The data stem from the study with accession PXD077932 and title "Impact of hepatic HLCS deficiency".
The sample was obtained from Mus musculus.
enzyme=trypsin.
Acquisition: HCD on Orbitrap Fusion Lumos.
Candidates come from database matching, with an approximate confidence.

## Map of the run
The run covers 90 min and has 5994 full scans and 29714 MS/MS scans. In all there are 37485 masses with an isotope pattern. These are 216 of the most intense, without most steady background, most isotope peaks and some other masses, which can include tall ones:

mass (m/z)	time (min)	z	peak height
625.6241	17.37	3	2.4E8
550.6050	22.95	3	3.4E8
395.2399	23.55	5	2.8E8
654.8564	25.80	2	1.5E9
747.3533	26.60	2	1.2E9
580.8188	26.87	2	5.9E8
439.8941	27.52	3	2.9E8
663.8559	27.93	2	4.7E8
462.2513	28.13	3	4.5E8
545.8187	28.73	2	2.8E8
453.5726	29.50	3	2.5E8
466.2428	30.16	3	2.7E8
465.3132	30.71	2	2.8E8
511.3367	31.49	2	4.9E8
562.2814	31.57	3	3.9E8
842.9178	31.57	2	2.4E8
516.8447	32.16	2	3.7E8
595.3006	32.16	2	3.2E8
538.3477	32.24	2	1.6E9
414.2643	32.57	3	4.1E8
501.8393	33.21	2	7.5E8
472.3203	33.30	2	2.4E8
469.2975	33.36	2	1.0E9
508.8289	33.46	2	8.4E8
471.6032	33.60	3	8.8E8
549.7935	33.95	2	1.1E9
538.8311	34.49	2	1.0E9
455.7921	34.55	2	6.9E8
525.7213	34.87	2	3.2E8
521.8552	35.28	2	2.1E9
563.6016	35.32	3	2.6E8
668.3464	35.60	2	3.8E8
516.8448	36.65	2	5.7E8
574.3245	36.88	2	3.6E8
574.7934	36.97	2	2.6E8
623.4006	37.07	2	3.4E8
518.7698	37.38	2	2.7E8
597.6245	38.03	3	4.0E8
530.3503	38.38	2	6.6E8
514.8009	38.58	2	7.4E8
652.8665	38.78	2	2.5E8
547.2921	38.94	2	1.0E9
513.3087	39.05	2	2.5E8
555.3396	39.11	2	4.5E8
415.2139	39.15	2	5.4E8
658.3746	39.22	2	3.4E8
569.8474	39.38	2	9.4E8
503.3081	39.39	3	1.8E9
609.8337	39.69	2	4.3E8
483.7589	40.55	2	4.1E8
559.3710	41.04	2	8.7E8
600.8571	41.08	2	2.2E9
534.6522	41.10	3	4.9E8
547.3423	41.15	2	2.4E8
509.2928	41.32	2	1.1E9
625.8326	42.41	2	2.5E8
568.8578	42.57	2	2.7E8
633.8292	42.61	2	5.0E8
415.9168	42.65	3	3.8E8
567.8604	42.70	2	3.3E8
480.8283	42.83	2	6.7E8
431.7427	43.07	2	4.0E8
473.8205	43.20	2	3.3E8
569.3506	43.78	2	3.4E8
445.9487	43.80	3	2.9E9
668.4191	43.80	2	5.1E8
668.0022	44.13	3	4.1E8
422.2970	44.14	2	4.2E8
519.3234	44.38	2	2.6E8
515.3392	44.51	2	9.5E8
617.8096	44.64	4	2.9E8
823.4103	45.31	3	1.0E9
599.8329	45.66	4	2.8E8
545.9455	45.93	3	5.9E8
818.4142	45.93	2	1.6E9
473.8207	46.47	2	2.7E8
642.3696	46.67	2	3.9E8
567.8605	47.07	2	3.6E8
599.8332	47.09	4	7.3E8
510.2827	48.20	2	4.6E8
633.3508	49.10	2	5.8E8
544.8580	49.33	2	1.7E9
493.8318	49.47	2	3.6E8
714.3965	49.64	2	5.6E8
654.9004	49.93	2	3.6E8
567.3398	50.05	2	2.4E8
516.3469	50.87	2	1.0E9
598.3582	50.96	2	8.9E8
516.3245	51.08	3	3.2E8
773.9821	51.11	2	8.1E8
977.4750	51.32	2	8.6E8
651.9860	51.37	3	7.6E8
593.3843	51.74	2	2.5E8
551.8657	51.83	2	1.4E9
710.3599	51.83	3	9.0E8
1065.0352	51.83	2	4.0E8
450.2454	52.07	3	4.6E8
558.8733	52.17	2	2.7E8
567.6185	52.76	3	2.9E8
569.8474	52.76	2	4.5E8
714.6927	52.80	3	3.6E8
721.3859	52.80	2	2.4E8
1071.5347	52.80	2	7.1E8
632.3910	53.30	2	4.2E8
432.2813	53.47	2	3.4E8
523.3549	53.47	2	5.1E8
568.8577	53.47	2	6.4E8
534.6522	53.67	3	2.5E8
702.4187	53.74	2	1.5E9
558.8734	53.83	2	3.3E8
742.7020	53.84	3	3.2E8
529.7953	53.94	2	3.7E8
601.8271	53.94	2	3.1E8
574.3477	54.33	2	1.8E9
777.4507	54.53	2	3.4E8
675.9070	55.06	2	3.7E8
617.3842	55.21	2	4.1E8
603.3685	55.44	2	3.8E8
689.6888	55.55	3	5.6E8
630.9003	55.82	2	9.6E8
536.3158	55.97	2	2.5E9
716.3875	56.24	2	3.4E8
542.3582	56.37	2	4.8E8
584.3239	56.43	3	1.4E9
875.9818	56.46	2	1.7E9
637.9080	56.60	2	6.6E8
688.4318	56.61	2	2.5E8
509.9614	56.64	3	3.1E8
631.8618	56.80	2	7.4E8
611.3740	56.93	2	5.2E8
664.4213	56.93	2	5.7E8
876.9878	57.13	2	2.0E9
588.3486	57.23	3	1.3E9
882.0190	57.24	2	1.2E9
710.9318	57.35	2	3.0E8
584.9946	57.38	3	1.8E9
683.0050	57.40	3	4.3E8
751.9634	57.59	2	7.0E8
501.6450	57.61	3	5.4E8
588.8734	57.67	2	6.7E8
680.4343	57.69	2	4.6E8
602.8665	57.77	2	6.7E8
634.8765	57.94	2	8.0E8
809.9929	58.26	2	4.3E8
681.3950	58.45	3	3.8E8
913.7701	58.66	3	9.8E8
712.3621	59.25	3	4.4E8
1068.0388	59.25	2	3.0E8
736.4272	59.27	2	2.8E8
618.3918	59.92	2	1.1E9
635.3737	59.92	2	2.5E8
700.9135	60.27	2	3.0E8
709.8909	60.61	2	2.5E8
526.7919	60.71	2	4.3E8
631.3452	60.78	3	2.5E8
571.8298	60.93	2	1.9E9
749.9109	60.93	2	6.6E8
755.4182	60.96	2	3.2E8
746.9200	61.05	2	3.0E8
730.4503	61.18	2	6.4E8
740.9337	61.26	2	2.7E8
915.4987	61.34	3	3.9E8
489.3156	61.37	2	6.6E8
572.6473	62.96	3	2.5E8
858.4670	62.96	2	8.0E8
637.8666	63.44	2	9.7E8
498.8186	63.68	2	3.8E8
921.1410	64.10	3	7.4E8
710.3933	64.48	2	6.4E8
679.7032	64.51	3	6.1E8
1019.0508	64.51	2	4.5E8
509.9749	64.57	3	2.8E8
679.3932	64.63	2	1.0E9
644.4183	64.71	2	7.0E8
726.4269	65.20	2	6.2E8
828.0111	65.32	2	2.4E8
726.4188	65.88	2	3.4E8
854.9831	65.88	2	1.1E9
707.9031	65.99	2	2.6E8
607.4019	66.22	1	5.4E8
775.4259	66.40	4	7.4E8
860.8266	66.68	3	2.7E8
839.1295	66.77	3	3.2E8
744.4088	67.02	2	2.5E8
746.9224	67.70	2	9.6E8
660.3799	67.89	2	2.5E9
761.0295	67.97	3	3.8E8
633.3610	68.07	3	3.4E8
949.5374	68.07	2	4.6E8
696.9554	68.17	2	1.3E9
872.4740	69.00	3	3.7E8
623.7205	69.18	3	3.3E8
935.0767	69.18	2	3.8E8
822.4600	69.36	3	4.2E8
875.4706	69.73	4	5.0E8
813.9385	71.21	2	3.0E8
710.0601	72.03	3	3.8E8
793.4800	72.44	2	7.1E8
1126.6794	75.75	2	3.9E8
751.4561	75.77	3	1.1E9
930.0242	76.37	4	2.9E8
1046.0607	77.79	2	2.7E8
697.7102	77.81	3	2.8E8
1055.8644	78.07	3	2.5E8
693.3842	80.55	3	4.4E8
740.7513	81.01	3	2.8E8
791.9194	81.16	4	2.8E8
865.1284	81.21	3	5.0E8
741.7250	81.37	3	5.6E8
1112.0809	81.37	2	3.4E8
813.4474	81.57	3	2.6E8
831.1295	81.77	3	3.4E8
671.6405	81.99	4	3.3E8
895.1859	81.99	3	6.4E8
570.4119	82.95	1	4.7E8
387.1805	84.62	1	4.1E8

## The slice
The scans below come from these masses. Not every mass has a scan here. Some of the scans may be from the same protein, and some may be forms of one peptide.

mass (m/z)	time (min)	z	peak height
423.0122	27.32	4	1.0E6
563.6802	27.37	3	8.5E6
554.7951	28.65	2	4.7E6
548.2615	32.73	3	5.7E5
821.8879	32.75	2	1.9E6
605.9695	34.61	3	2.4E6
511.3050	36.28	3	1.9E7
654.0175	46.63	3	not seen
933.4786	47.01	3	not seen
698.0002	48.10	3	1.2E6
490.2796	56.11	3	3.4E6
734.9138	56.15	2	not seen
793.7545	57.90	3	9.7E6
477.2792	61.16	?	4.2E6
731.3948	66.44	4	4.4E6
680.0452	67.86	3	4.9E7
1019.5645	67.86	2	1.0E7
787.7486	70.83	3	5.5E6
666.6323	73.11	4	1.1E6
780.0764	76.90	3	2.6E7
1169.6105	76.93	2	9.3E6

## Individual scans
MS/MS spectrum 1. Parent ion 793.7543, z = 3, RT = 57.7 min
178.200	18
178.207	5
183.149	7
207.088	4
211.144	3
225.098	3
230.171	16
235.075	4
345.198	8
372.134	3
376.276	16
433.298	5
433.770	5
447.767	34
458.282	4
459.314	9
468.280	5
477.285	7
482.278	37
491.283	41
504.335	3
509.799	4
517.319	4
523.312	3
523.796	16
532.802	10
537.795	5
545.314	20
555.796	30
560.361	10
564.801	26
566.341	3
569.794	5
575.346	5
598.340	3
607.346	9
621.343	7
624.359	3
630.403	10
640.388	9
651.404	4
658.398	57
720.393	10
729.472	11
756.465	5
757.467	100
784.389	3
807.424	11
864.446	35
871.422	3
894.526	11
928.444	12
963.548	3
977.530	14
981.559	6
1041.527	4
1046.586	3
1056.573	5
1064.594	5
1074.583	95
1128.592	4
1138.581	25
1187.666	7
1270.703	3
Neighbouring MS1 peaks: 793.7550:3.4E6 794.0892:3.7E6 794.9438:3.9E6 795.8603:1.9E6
What it could be:
1. (tmt)-DISLVHSM(ox)IPLGSC(cam)TM(ox)K(tmt) 0.99
Protein: Glycine dehydrogenase (decarboxylating), mitochondrial (Gldc, Q91W43)
Fragment annotation: 757.467 = b5, 1074.583 = y8-CH4SO, 658.398 = b4, 491.283 = b7++, 482.278 = b7-H2O++, 864.446 = y6-CH4SO, 447.767 = b6++, 555.796 = b8-H2O++, 564.801 = b8++, 1138.581 = y8, 545.314 = b3, 376.276 = y1, 230.171 = cleaved tag, 977.530 = y7-CH4SO, 928.444 = y6, 729.472 = a5, 807.424 = y5-CH4SO, 894.526 = b6, 560.361 = y3-CH4SO, 720.393 = y4-CH4SO, 630.403 = a4, 640.388 = b4-H2O, 459.314 = y2-CH4SO, 345.198 = b1, 1187.666 = y9-CH4SO, 183.149 = int. IP-CO, 621.343 = b9++, 981.559 = b7, 1064.594 = b8-CH4SO, 569.794 = y8++, 537.795 = y8-CH4SO++, 1128.592 = b8, 517.319 = a3, 458.282 = b2, 1041.527 = y7, 207.088 = int. HS-H2O, 235.075 = int. SM(ox), 225.098 = int. HS, 963.548 = b7-H2O, 624.359 = y3, 523.312 = y2, 784.389 = y4, 211.144 = int. IP, 372.134 = int. HSM(ox), 871.422 = y5

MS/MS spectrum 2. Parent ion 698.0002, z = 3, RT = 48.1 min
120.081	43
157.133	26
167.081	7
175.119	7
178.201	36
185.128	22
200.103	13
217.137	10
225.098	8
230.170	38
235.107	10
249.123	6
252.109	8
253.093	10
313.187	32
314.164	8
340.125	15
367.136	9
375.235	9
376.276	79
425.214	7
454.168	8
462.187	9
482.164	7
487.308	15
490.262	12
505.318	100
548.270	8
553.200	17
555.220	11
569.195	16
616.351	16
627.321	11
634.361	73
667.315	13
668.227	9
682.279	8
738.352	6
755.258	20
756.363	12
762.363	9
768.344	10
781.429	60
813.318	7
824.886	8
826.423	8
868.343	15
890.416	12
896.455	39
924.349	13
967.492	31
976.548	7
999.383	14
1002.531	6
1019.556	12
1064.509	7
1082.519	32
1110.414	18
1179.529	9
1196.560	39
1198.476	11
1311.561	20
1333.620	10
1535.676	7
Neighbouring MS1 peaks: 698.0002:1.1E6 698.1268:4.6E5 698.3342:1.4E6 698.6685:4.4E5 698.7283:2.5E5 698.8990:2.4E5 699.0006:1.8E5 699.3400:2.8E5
What it could be:
1. LAQMISDHNDADFEEK(tmt) 0.99
Protein: Ubiquitin-associated protein 2-like (Ubap2l, Q80X50)
Fragment annotation: 505.318 = y2, 376.276 = y1, 634.361 = y3, 781.429 = y4, 120.081 = imm(F), 1196.560 = y8, 896.455 = y5, 230.170 = cleaved tag, 313.187 = b3, 1082.519 = y7, 967.492 = y6, 157.133 = a2, 185.128 = b2, 1311.561 = b12, 616.351 = y3-H2O, 487.308 = y2-H2O, 340.125 = int. SDH, 200.103 = int. AQ, 667.315 = y9++, 627.321 = b6-NH3, 768.344 = y11++, 253.093 = int. DH, 1333.620 = y9, 367.136 = int. DHN, 252.109 = int. HN, 824.886 = y12++, 454.168 = int. SDHN, 225.098 = int. DH-CO, 1064.509 = y7-H2O, 482.164 = int. DHND, 1535.676 = y11

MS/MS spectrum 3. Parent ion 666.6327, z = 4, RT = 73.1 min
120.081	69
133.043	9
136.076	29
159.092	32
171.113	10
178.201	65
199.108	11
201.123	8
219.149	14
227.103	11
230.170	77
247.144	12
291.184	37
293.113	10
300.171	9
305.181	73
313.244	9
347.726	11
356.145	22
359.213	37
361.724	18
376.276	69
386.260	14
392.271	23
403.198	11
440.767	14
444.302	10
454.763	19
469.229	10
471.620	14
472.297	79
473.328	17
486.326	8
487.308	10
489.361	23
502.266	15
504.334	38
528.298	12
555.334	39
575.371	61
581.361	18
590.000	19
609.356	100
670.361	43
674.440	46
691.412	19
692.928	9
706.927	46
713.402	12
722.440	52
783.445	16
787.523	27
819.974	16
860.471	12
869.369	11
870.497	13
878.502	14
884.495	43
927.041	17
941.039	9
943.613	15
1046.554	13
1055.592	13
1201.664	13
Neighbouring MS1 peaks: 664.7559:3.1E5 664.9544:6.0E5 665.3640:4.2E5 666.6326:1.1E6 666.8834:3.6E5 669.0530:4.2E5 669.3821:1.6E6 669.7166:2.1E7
What it could be: unassigned

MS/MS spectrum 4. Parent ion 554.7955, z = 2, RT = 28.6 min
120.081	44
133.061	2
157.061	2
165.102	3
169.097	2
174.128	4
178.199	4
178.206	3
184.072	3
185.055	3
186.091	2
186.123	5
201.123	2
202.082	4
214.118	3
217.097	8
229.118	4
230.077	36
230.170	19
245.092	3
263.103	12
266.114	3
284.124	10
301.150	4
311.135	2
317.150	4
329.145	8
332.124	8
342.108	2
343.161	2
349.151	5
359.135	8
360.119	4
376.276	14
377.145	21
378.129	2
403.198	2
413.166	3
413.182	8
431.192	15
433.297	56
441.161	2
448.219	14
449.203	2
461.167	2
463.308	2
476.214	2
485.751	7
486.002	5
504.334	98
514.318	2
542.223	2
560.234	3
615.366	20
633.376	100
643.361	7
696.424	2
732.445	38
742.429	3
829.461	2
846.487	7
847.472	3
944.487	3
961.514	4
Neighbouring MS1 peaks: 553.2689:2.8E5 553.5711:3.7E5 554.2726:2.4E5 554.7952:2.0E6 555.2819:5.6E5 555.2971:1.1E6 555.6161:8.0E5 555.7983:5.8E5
What it could be:
1. GFGDVGEAK(tmt) 0.85
2. GFGDVEGAK(tmt) 0.10
These differ by one swap of neighbours.
Protein: Ubiquitin-associated protein 2-like (Ubap2l, Q80X50)
Fragment annotation, taking the likeliest candidate: 633.376 = y4, 120.081 = imm(F), 732.445 = y5, 377.145 = b4, 615.366 = y4-H2O, 230.170 = cleaved tag, 376.276 = y1, 448.219 = a5, 359.135 = b4-H2O, 329.145 = int. GDVG, 349.151 = a4, 847.472 = y6, 476.214 = b5, 829.461 = y6-H2O

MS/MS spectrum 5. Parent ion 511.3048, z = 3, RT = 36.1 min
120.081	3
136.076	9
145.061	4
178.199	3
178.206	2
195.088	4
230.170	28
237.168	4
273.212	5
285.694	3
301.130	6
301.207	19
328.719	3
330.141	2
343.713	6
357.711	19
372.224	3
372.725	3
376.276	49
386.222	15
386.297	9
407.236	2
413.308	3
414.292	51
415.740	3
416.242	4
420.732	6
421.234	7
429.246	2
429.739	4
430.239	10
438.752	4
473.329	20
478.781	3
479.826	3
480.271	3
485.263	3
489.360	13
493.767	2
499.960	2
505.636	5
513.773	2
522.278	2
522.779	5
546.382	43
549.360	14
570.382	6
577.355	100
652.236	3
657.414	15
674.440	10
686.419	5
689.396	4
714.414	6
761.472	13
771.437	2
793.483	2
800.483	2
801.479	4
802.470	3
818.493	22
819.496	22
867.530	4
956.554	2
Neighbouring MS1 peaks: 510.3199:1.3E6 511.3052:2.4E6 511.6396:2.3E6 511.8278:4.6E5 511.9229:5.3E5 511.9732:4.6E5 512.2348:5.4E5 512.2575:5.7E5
What it could be:
1. (tmt)-AIYHGSQGLK(tmt) 0.99
Protein: Glycine dehydrogenase (decarboxylating), mitochondrial (Gldc, Q91W43)
Fragment annotation: 577.355 = b3, 414.292 = b2, 376.276 = y1, 546.382 = y3, 230.170 = cleaved tag, 819.496 = y6 13C, 818.493 = y6, 357.711 = b4++, 301.207 = b1, 386.222 = b5++, 657.414 = y4-NH3, 549.360 = a3, 489.360 = y2, 761.472 = y5, 674.440 = y4, 386.297 = a2, 136.076 = imm(Y), 301.130 = int. YH, 420.732 = b6-H2O++, 714.414 = b4, 686.419 = a4, 273.212 = a1, 429.739 = b6++, 195.088 = int. HG, 145.061 = int. GS, 372.725 = y5-NH3++, 771.437 = b5, 493.767 = b7++, 522.278 = b8++, 330.141 = int. GSQG, 800.483 = y6-H2O

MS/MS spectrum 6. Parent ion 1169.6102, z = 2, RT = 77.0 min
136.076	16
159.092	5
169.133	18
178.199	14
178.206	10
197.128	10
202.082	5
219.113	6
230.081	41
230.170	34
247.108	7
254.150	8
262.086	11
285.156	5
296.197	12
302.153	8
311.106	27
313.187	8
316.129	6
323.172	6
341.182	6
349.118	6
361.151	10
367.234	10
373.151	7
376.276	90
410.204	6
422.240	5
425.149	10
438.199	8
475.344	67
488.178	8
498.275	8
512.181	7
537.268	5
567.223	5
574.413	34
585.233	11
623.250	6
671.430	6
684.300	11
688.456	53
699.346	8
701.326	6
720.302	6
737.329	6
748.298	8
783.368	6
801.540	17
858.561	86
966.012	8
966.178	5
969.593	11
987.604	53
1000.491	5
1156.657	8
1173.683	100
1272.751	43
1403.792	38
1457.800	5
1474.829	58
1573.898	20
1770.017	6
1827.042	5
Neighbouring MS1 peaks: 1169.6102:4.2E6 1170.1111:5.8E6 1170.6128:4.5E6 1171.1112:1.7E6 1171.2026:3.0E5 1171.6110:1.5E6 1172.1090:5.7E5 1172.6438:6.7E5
What it could be:
1. YM(ox)NSGPVVAMVWEGLNVVK(tmt) 0.99
Protein: Nucleoside diphosphate kinase (Nme1nme2, E9PZF0)
Fragment annotation: 1173.683 = y8, 376.276 = y1, 858.561 = y6, 475.344 = y2, 1474.829 = y11, 987.604 = y7, 688.456 = y4, 1272.751 = y9, 1403.792 = y10, 574.413 = y3, 230.170 = cleaved tag, 311.106 = b2, 1573.898 = y12, 169.133 = int. PV-CO, 801.540 = y5, 136.076 = imm(Y), 296.197 = int. PVV, 262.086 = int. M(ox)N, 969.593 = y7-H2O, 197.128 = int. PV, 425.149 = b3, 367.234 = int. PVVA, 361.151 = b3-CH4SO, 302.153 = int. VAM, 1156.657 = y8-NH3, 254.150 = int. GPV, 498.275 = int. PVVAM, 748.298 = b7-NH3, 313.187 = int. NVV, 247.108 = b2-CH4SO, 512.181 = b4, 373.151 = int. WEG, 341.182 = int. SGPV, 316.129 = int. WE, 671.430 = y4-NH3, 701.326 = b7-CH4SO, 1770.017 = y14, 349.118 = int. M(ox)NS, 159.092 = imm(W), 285.156 = int. GLN, 1827.042 = y15, 202.082 = int. NS, 1457.800 = y11-NH3

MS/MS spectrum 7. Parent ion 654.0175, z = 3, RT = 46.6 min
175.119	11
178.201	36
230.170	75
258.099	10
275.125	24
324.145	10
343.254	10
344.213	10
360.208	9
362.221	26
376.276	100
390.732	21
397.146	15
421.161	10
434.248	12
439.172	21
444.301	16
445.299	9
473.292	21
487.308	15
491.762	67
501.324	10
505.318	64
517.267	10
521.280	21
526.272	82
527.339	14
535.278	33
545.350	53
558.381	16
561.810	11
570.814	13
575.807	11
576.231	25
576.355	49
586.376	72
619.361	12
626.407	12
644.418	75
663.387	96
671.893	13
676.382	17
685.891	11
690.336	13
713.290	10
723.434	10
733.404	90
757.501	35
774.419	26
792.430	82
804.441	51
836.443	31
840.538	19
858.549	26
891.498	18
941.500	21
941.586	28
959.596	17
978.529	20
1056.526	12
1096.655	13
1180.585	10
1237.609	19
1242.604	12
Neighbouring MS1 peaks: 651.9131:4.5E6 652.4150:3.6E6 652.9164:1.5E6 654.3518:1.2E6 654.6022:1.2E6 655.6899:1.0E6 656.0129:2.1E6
What it could be: no confident match

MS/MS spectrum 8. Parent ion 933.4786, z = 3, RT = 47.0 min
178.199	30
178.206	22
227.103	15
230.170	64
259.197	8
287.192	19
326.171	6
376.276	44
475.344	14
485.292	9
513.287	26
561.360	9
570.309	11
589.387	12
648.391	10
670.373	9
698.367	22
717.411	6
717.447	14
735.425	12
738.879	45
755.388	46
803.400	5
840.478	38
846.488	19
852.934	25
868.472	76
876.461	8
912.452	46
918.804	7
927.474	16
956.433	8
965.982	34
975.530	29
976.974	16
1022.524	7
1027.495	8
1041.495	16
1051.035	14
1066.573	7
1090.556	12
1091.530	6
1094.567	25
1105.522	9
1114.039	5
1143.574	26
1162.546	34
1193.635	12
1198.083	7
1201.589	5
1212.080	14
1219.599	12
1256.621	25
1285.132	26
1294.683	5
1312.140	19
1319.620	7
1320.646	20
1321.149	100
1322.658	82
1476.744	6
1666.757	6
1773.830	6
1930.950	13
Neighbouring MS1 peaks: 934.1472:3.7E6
What it could be:
1. (tmt)-GPEGQGLPEVETREDEEQNVK(tmt) 0.99
Protein: Coiled-coil domain-containing protein 93 (Ccdc93, Q7TQK5)
Fragment annotation: 868.472 = b7, 230.170 = cleaved tag, 912.452 = b15++, 755.388 = b6, 738.879 = y10++, 376.276 = y1, 840.478 = a7, 965.982 = y14++, 1162.546 = b19++, 975.530 = y6, 513.287 = b3, 1143.574 = y18++, 1094.567 = b9, 1256.621 = y20++, 852.934 = y12++, 698.367 = b5, 287.192 = b1, 846.488 = y5, 1041.495 = b17++, 976.974 = b16++, 927.474 = precursor-H2O+++, 227.103 = int. PE, 1212.080 = b20++, 717.447 = y4, 475.344 = y2, 1051.035 = y16++, 1930.950 = y14, 589.387 = y3, 1193.635 = b10, 1090.556 = y7, 1219.599 = y8, 570.309 = b4, 670.373 = a5, 1105.522 = b18++, 485.292 = a3, 259.197 = a1, 1022.524 = y15++, 1066.573 = a9, 1476.744 = y10, 326.171 = int. PEV, 1201.589 = y8-H2O, 803.400 = y11++

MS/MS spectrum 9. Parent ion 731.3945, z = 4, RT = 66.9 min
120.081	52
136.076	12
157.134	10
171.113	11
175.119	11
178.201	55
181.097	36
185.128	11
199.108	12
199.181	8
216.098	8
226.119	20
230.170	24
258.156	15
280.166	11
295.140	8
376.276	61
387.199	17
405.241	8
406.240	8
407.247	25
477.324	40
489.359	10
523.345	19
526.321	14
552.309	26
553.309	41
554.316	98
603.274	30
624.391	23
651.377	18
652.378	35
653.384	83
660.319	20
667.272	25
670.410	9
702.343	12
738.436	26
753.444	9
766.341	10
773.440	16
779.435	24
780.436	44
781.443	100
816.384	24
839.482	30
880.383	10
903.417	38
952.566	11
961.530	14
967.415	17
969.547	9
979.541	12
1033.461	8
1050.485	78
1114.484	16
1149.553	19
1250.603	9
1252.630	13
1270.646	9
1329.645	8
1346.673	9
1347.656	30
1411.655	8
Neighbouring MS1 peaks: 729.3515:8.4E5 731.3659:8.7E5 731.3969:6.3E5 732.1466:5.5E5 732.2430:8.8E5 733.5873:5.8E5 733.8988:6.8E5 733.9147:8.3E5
What it could be:
1. LAGTVYLDHAGATLFPQSQLTNFTK(tmt) 0.90
Protein: Molybdenum cofactor sulfurase (Mocos, Q14CH1)
Fragment annotation: 376.276 = y1, 120.081 = imm(F), 477.324 = y2, 839.482 = y5, 738.436 = y4, 230.170 = cleaved tag, 624.391 = y3, 1252.630 = b13-H2O, 136.076 = imm(Y), 952.566 = y6, 185.128 = b2, 157.134 = a2, 1270.646 = b13

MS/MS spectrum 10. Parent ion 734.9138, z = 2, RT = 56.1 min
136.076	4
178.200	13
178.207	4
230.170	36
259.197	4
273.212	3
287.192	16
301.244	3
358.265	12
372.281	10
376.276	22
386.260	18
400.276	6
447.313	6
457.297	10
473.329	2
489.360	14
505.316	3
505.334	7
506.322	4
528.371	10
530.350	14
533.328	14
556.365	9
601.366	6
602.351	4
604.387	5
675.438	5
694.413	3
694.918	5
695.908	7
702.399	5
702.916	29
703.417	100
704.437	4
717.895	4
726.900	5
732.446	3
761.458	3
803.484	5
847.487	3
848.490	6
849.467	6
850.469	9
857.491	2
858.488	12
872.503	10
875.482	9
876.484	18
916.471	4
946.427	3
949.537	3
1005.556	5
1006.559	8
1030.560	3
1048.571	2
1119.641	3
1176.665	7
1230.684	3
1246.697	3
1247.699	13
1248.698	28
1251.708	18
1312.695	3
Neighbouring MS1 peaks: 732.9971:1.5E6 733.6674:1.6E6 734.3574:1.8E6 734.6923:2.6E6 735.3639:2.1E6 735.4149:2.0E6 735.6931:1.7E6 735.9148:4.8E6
What it could be:
1. (tmt)-GIGVFGDM(ox)AK(tmt) 0.99
Protein: Methionine--tRNA ligase, cytoplasmic (Mars1, Q68FL6)
Fragment annotation: 230.170 = cleaved tag, 702.916 = precursor-CH4SO++, 376.276 = y1, 287.192 = b1, 530.350 = y3-CH4SO, 358.265 = y1-H2O, 457.297 = b3, 372.281 = a2, 528.371 = a4, 556.365 = b4, 875.482 = b7, 400.276 = b2, 849.467 = y6-CH4SO, 447.313 = y2, 702.399 = y5-CH4SO, 1005.556 = y8-CH4SO, 259.197 = a1, 847.487 = a7

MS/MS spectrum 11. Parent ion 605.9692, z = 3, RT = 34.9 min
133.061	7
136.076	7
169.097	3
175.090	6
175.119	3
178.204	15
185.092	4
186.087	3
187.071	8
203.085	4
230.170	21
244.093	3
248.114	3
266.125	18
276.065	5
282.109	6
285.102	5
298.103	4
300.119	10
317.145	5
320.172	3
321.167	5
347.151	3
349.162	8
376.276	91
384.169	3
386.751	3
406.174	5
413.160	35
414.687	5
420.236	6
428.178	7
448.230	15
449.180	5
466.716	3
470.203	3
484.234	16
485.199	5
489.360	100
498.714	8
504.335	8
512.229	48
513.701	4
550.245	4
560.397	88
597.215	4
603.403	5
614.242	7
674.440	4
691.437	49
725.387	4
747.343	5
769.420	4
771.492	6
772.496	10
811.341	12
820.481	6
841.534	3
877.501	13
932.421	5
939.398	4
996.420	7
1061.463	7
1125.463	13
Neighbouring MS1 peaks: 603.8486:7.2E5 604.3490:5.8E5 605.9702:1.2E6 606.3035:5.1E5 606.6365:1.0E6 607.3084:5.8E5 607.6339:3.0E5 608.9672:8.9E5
What it could be:
1. AGHM(ox)VPSDQGEMALK(tmt) 0.99
Protein: Retinoid-inducible serine carboxypeptidase (Scpep1, Q920A5)
Fragment annotation: 489.360 = y2, 376.276 = y1, 560.397 = y3, 691.437 = y4, 512.229 = b5, 413.160 = b4, 230.170 = cleaved tag, 266.125 = b3, 484.234 = a5, 448.230 = b5-CH4SO, 1125.463 = b11, 877.501 = y6, 811.341 = b8, 300.119 = int. PSD, 498.714 = b10++, 187.071 = int. GE, 349.162 = b4-CH4SO, 614.242 = int. PSDQGE, 1061.463 = b11-CH4SO, 428.178 = int. PSDQ, 996.420 = b10, 820.481 = y5, 282.109 = int. PSD-H2O, 175.090 = int. MA-CO, 285.102 = int. HM(ox), 932.421 = b10-CH4SO, 406.174 = b8++, 485.199 = int. PSDQG, 747.343 = b8-CH4SO, 939.398 = b9, 185.092 = int. PS, 203.085 = int. MA, 470.203 = b9++, 248.114 = b3-H2O, 384.169 = int. HM(ox)V, 244.093 = int. DQ, 186.087 = int. QG

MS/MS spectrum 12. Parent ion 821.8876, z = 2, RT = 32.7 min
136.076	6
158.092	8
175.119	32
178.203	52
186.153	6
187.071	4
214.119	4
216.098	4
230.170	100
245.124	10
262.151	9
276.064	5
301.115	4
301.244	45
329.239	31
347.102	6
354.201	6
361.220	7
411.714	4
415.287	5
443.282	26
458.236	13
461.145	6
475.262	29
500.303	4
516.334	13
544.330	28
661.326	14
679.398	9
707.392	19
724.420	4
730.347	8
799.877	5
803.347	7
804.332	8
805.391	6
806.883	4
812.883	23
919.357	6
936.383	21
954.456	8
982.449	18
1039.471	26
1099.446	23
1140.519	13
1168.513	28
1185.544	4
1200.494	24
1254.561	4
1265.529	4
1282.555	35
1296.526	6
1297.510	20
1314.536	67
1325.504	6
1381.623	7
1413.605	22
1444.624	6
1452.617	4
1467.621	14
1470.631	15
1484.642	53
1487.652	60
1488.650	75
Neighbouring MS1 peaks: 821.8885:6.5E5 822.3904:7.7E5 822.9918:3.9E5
What it could be:
1. (tmt)-VNTYDC(cam)GENVSR 0.99
Protein: Molybdenum cofactor sulfurase (Mocos, Q14CH1)
Fragment annotation: 230.170 = cleaved tag, 1314.536 = y11, 301.244 = a1, 1282.555 = b9, 175.119 = y1, 329.239 = b1, 475.262 = y4, 1168.513 = b8, 544.330 = b3, 443.282 = b2, 1039.471 = b7, 1200.494 = y10, 1099.446 = y9, 812.883 = precursor-H2O++, 936.383 = y8, 1297.510 = y11-NH3, 707.392 = b4, 982.449 = b6, 661.326 = y6, 1140.519 = a8, 458.236 = y4-NH3, 516.334 = a3, 245.124 = y2-NH3, 262.151 = y2, 679.398 = a4, 804.332 = y7-NH3, 158.092 = y1-NH3, 954.456 = a6, 803.347 = y7-H2O, 361.220 = y3, 1381.623 = b10, 347.102 = int. C(cam)GE, 919.357 = y8-NH3, 461.145 = int. C(cam)GEN, 1296.526 = y11-H2O, 805.391 = b5-NH3, 136.076 = imm(Y), 415.287 = a2, 276.064 = int. DC(cam), 1265.529 = b9-NH3, 216.098 = int. NT, 1254.561 = a9, 214.119 = int. NV, 301.115 = int. GEN, 187.071 = int. GE

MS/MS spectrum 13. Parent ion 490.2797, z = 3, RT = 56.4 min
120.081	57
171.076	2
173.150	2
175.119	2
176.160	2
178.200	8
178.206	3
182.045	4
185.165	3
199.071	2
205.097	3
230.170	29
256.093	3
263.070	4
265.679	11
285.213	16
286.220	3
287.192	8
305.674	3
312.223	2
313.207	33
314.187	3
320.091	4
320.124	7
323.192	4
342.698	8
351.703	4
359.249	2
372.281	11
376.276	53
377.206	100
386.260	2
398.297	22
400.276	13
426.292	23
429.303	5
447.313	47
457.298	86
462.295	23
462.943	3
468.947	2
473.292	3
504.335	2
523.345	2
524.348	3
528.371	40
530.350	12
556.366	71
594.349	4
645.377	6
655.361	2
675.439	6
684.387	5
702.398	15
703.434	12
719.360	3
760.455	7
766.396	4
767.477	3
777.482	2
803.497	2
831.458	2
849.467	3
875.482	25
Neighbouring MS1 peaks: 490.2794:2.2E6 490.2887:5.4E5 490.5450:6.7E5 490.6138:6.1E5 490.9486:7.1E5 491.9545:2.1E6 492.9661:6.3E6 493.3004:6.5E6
Same neutral mass as scan 10, at another charge and at about the same time. Shared peaks include that scan's b1, b2, b3, b4, b7, y1 and y2.
What it could be:
1. (tmt)-GIGVFGDM(ox)AK(tmt) 0.99
Protein: Methionine--tRNA ligase, cytoplasmic (Mars1, Q68FL6)
Fragment annotation: 457.298 = b3, 556.366 = b4, 120.081 = imm(F), 376.276 = y1, 447.313 = y2, 528.371 = a4, 230.170 = cleaved tag, 875.482 = b7, 702.398 = y5-CH4SO, 400.276 = b2, 530.350 = y3-CH4SO, 703.434 = b5, 372.281 = a2, 287.192 = b1, 760.455 = b6, 320.124 = int. FGD, 675.439 = a5, 645.377 = y4-CH4SO, 429.303 = a3, 594.349 = y3, 320.091 = int. GDM(ox), 766.396 = y5, 263.070 = int. DM(ox), 205.097 = int. FG, 849.467 = y6-CH4SO, 468.947 = precursor-CH4SO+++, 359.249 = y1-NH3

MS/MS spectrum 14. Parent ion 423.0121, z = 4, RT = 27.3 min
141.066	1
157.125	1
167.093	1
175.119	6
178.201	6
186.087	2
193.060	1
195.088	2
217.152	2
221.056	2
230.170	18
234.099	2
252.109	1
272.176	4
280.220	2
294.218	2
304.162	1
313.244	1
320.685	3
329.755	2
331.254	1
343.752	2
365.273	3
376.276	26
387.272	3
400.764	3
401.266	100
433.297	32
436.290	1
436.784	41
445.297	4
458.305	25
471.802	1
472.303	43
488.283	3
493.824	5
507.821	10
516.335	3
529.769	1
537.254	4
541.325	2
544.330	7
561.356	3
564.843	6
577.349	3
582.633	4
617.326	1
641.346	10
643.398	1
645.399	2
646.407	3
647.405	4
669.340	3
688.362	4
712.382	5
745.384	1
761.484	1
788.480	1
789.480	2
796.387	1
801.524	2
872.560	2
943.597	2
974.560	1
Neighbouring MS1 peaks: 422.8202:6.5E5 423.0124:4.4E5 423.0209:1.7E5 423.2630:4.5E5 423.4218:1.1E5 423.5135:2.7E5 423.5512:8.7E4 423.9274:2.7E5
What it could be:
1. (tmt)-K(tmt)VDAAANQGK(tmt) 0.99
Protein: Ribosome-binding protein 1 (Rrbp1, Q99PL5)
Fragment annotation: 401.266 = b3++, 472.303 = b5++, 436.784 = b4++, 433.297 = y2, 376.276 = y1, 230.170 = cleaved tag, 507.821 = b6++, 544.330 = y3-NH3, 564.843 = b7++, 561.356 = y3, 943.597 = b5, 801.524 = b3, 343.752 = b2++, 872.560 = b4, 294.218 = b1++, 186.087 = int. AN, 217.152 = y2++

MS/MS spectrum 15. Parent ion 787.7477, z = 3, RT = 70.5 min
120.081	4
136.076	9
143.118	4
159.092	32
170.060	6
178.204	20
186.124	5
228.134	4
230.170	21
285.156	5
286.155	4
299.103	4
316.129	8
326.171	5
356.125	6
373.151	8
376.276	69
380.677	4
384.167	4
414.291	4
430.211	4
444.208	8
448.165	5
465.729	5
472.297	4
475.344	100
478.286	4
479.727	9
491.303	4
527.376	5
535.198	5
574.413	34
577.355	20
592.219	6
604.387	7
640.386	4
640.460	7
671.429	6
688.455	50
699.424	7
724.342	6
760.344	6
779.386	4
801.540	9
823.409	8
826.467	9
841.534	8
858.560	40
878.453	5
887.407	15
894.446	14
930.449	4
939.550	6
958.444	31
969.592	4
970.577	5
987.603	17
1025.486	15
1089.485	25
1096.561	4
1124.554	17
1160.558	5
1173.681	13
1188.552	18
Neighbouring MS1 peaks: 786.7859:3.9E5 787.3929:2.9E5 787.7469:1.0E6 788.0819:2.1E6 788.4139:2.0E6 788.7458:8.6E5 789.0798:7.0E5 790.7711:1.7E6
What it could be:
1. YM(ox)HSGPVVAMVWEGLNVVK(tmt) 0.95
Protein: Nucleoside diphosphate kinase (Nme1nme2, E9PZF0)
Fragment annotation: 475.344 = y2, 376.276 = y1, 688.455 = y4, 858.560 = y6, 574.413 = y3, 159.092 = imm(W), 958.444 = b9, 1089.485 = b10, 230.170 = cleaved tag, 1188.552 = b11, 1124.554 = b11-CH4SO, 987.603 = y7, 887.407 = b8, 1025.486 = b10-CH4SO, 894.446 = b9-CH4SO, 1173.681 = y8, 479.727 = b9++, 136.076 = imm(Y), 801.540 = y5, 316.129 = int. WE, 823.409 = b8-CH4SO, 841.534 = y6-NH3, 444.208 = b8++, 373.151 = int. WEG, 724.342 = b7-CH4SO, 671.429 = y4-NH3, 592.219 = b5, 535.198 = b4, 1160.558 = a11, 448.165 = b3, 285.156 = int. GLN, 970.577 = y7-NH3, 286.155 = int. VW, 384.167 = b3-CH4SO, 930.449 = a9, 228.134 = int. LN, 969.592 = y7-H2O

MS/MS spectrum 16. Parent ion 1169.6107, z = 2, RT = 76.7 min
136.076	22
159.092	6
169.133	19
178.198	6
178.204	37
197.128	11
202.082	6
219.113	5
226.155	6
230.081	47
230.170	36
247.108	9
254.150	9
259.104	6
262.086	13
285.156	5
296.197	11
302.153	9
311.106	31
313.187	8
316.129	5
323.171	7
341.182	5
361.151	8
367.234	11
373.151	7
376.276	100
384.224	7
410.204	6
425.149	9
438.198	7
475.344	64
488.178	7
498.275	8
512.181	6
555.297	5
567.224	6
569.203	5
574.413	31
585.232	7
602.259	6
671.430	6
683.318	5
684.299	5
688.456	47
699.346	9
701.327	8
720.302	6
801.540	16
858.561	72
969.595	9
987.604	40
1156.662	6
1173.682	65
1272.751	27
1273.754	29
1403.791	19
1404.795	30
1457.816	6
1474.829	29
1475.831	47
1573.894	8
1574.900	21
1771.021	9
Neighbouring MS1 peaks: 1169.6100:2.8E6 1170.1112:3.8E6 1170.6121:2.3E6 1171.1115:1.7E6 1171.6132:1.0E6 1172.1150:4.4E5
The same precursor as scan 6 and at about the same time. Recurring here: scan 6's y5, y6, y7, y8, y9, y10, y11 and y12.
What it could be:
1. YM(ox)NSGPVVAMVWEGLNVVK(tmt) 0.99
Protein: Nucleoside diphosphate kinase (Nme1nme2, E9PZF0)
Fragment annotation: 376.276 = y1, 858.561 = y6, 1173.682 = y8, 475.344 = y2, 688.456 = y4, 1475.831 = y11 13C, 987.604 = y7, 230.170 = cleaved tag, 574.413 = y3, 311.106 = b2, 1404.795 = y10 13C, 1273.754 = y9 13C, 1474.829 = y11, 1272.751 = y9, 136.076 = imm(Y), 1403.791 = y10, 169.133 = int. PV-CO, 801.540 = y5, 262.086 = int. M(ox)N, 296.197 = int. PVV, 367.234 = int. PVVA, 197.128 = int. PV, 425.149 = b3, 254.150 = int. GPV, 247.108 = b2-CH4SO, 969.595 = y7-H2O, 302.153 = int. VAM, 701.327 = b7-CH4SO, 313.187 = int. NVV, 361.151 = b3-CH4SO, 498.275 = int. PVVAM, 1573.894 = y12, 373.151 = int. WEG, 384.224 = int. GLNV, 159.092 = imm(W), 1156.662 = y8-NH3, 202.082 = int. NS, 259.104 = int. NSG, 512.181 = b4, 671.430 = y4-NH3, 602.259 = b6-CH4SO, 285.156 = int. GLN, 316.129 = int. WE, 569.203 = b5, 341.182 = int. SGPV

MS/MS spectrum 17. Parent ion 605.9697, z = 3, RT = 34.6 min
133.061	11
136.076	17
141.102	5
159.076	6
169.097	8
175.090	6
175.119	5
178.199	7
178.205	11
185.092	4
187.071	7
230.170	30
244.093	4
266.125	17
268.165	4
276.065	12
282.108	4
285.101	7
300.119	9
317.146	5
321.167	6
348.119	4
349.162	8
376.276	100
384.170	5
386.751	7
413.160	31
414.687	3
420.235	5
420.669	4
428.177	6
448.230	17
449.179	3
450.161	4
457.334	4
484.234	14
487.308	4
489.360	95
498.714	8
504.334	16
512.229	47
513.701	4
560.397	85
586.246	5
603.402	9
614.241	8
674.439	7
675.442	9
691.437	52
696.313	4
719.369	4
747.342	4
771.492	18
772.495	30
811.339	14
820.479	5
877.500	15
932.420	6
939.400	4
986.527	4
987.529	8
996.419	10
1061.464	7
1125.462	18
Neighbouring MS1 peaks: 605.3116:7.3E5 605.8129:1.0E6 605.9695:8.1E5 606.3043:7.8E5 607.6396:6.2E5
The same precursor as scan 11 and at about the same time. Shared peaks include that scan's b10++, b11, y1, y2, y3, y4, y5 and y6.
What it could be:
1. AGHM(ox)VPSDQGEMALK(tmt) 0.99
Protein: Retinoid-inducible serine carboxypeptidase (Scpep1, Q920A5)
Fragment annotation: 376.276 = y1, 489.360 = y2, 560.397 = y3, 691.437 = y4, 512.229 = b5, 413.160 = b4, 230.170 = cleaved tag, 1125.462 = b11, 266.125 = b3, 448.230 = b5-CH4SO, 877.500 = y6, 811.339 = b8, 484.234 = a5, 996.419 = b10, 300.119 = int. PSD, 498.714 = b10++, 349.162 = b4-CH4SO, 614.241 = int. PSDQGE, 1061.464 = b11-CH4SO, 187.071 = int. GE, 285.101 = int. HM(ox), 932.420 = b10-CH4SO, 159.076 = int. GE-CO, 428.177 = int. PSDQ, 820.479 = y5, 384.170 = int. HM(ox)V, 939.400 = b9, 696.313 = b7, 185.092 = int. PS, 747.342 = b8-CH4SO, 282.108 = int. PSD-H2O, 244.093 = int. DQ

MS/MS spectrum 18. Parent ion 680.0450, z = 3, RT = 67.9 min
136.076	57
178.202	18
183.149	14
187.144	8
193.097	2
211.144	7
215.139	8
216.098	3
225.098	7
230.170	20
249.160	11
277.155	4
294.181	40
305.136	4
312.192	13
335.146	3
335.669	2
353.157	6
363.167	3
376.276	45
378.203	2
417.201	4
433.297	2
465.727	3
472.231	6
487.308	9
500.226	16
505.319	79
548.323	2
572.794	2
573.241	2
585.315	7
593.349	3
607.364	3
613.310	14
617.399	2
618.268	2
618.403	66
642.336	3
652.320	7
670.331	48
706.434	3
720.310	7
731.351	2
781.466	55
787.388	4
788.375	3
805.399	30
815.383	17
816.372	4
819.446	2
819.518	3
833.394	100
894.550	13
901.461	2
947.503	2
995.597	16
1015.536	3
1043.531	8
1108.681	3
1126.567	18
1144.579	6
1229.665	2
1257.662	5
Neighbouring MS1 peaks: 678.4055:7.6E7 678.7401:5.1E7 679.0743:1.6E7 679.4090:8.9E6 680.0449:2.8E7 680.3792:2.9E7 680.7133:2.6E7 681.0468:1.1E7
What it could be:
1. HSQFIGYPITLYLEK(tmt) 0.99
Protein: Heat shock protein HSP 90-beta (Hsp90ab1, P11499)
Fragment annotation: 833.394 = b7, 505.319 = y2, 618.403 = y3, 136.076 = imm(Y), 781.466 = y4, 670.331 = b6, 376.276 = y1, 294.181 = int. PIT-H2O, 805.399 = a7, 230.170 = cleaved tag, 1126.567 = b10-H2O, 815.383 = b7-H2O, 995.597 = y6, 500.226 = b4, 613.310 = b5, 183.149 = int. PI-CO, 894.550 = y5, 312.192 = int. PIT, 249.160 = int. LY-CO, 487.308 = y2-H2O, 187.144 = int. IT-CO, 1043.531 = b9, 215.139 = int. IT, 225.098 = b2, 585.315 = a5, 211.144 = int. PI, 652.320 = b6-H2O, 353.157 = b3, 472.231 = a4, 1144.579 = b10, 1257.662 = b11, 417.201 = b7++, 816.372 = b7-NH3, 277.155 = int. LY, 465.727 = b8++, 216.098 = int. SQ, 335.146 = b3-H2O, 363.167 = int. SQF, 642.336 = a6, 1015.536 = a9, 1108.681 = y7, 335.669 = b6++, 572.794 = b10++, 1229.665 = a11, 378.203 = int. TLY

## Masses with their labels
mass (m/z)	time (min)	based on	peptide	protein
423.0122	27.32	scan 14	(tmt)-K(tmt)VDAAANQGK(tmt)	Rrbp1
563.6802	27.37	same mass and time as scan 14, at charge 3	(tmt)-K(tmt)VDAAANQGK(tmt)	Rrbp1
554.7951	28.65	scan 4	GFGDVGEAK(tmt)	Ubap2l
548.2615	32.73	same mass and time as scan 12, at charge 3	(tmt)-VNTYDC(cam)GENVSR	Mocos
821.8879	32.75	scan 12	(tmt)-VNTYDC(cam)GENVSR	Mocos
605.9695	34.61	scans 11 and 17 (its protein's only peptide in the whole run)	AGHM(ox)VPSDQGEMALK(tmt)	Scpep1 (rests on one peptide)
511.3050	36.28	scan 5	(tmt)-AIYHGSQGLK(tmt)	Gldc
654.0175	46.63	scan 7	unassigned	-
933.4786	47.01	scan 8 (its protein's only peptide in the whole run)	(tmt)-GPEGQGLPEVETREDEEQNVK(tmt)	Ccdc93 (rests on one peptide)
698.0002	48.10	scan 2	LAQMISDHNDADFEEK(tmt)	Ubap2l
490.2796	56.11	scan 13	(tmt)-GIGVFGDM(ox)AK(tmt)	Mars1
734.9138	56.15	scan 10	(tmt)-GIGVFGDM(ox)AK(tmt)	Mars1
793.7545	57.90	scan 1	(tmt)-DISLVHSM(ox)IPLGSC(cam)TM(ox)K(tmt)	Gldc
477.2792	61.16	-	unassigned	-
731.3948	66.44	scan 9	LAGTVYLDHAGATLFPQSQLTNFTK(tmt)	Mocos
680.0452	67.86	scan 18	HSQFIGYPITLYLEK(tmt)	Hsp90ab1
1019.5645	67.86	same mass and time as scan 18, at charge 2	HSQFIGYPITLYLEK(tmt)	Hsp90ab1
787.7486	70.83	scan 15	YM(ox)HSGPVVAMVWEGLNVVK(tmt)	Nme1nme2
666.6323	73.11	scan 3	unassigned	-
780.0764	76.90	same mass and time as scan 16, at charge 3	YM(ox)NSGPVVAMVWEGLNVVK(tmt)	Nme1nme2
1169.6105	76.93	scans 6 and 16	YM(ox)NSGPVVAMVWEGLNVVK(tmt)	Nme1nme2

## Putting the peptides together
- Scans 1 and 5: 2 peptides of Glycine dehydrogenase (decarboxylating), mitochondrial (Gldc, Q91W43). These scans cover residues 401-410 and 550-566 of its 1025 residues.
- Scans 2 and 4: 2 peptides of Ubiquitin-associated protein 2-like (Ubap2l, Q80X50). These scans cover residues 38-53 and 365-373 of its 1107 residues.
- Scans 6, 15 and 16: 2 peptides of Nucleoside diphosphate kinase (Nme1nme2, E9PZF0). These scans cover residues 67-85 and 182-200 of its 267 residues.
- Scans 9 and 12: 2 peptides of Molybdenum cofactor sulfurase (Mocos, Q14CH1). These scans cover residues 46-70 and 669-680 of its 862 residues.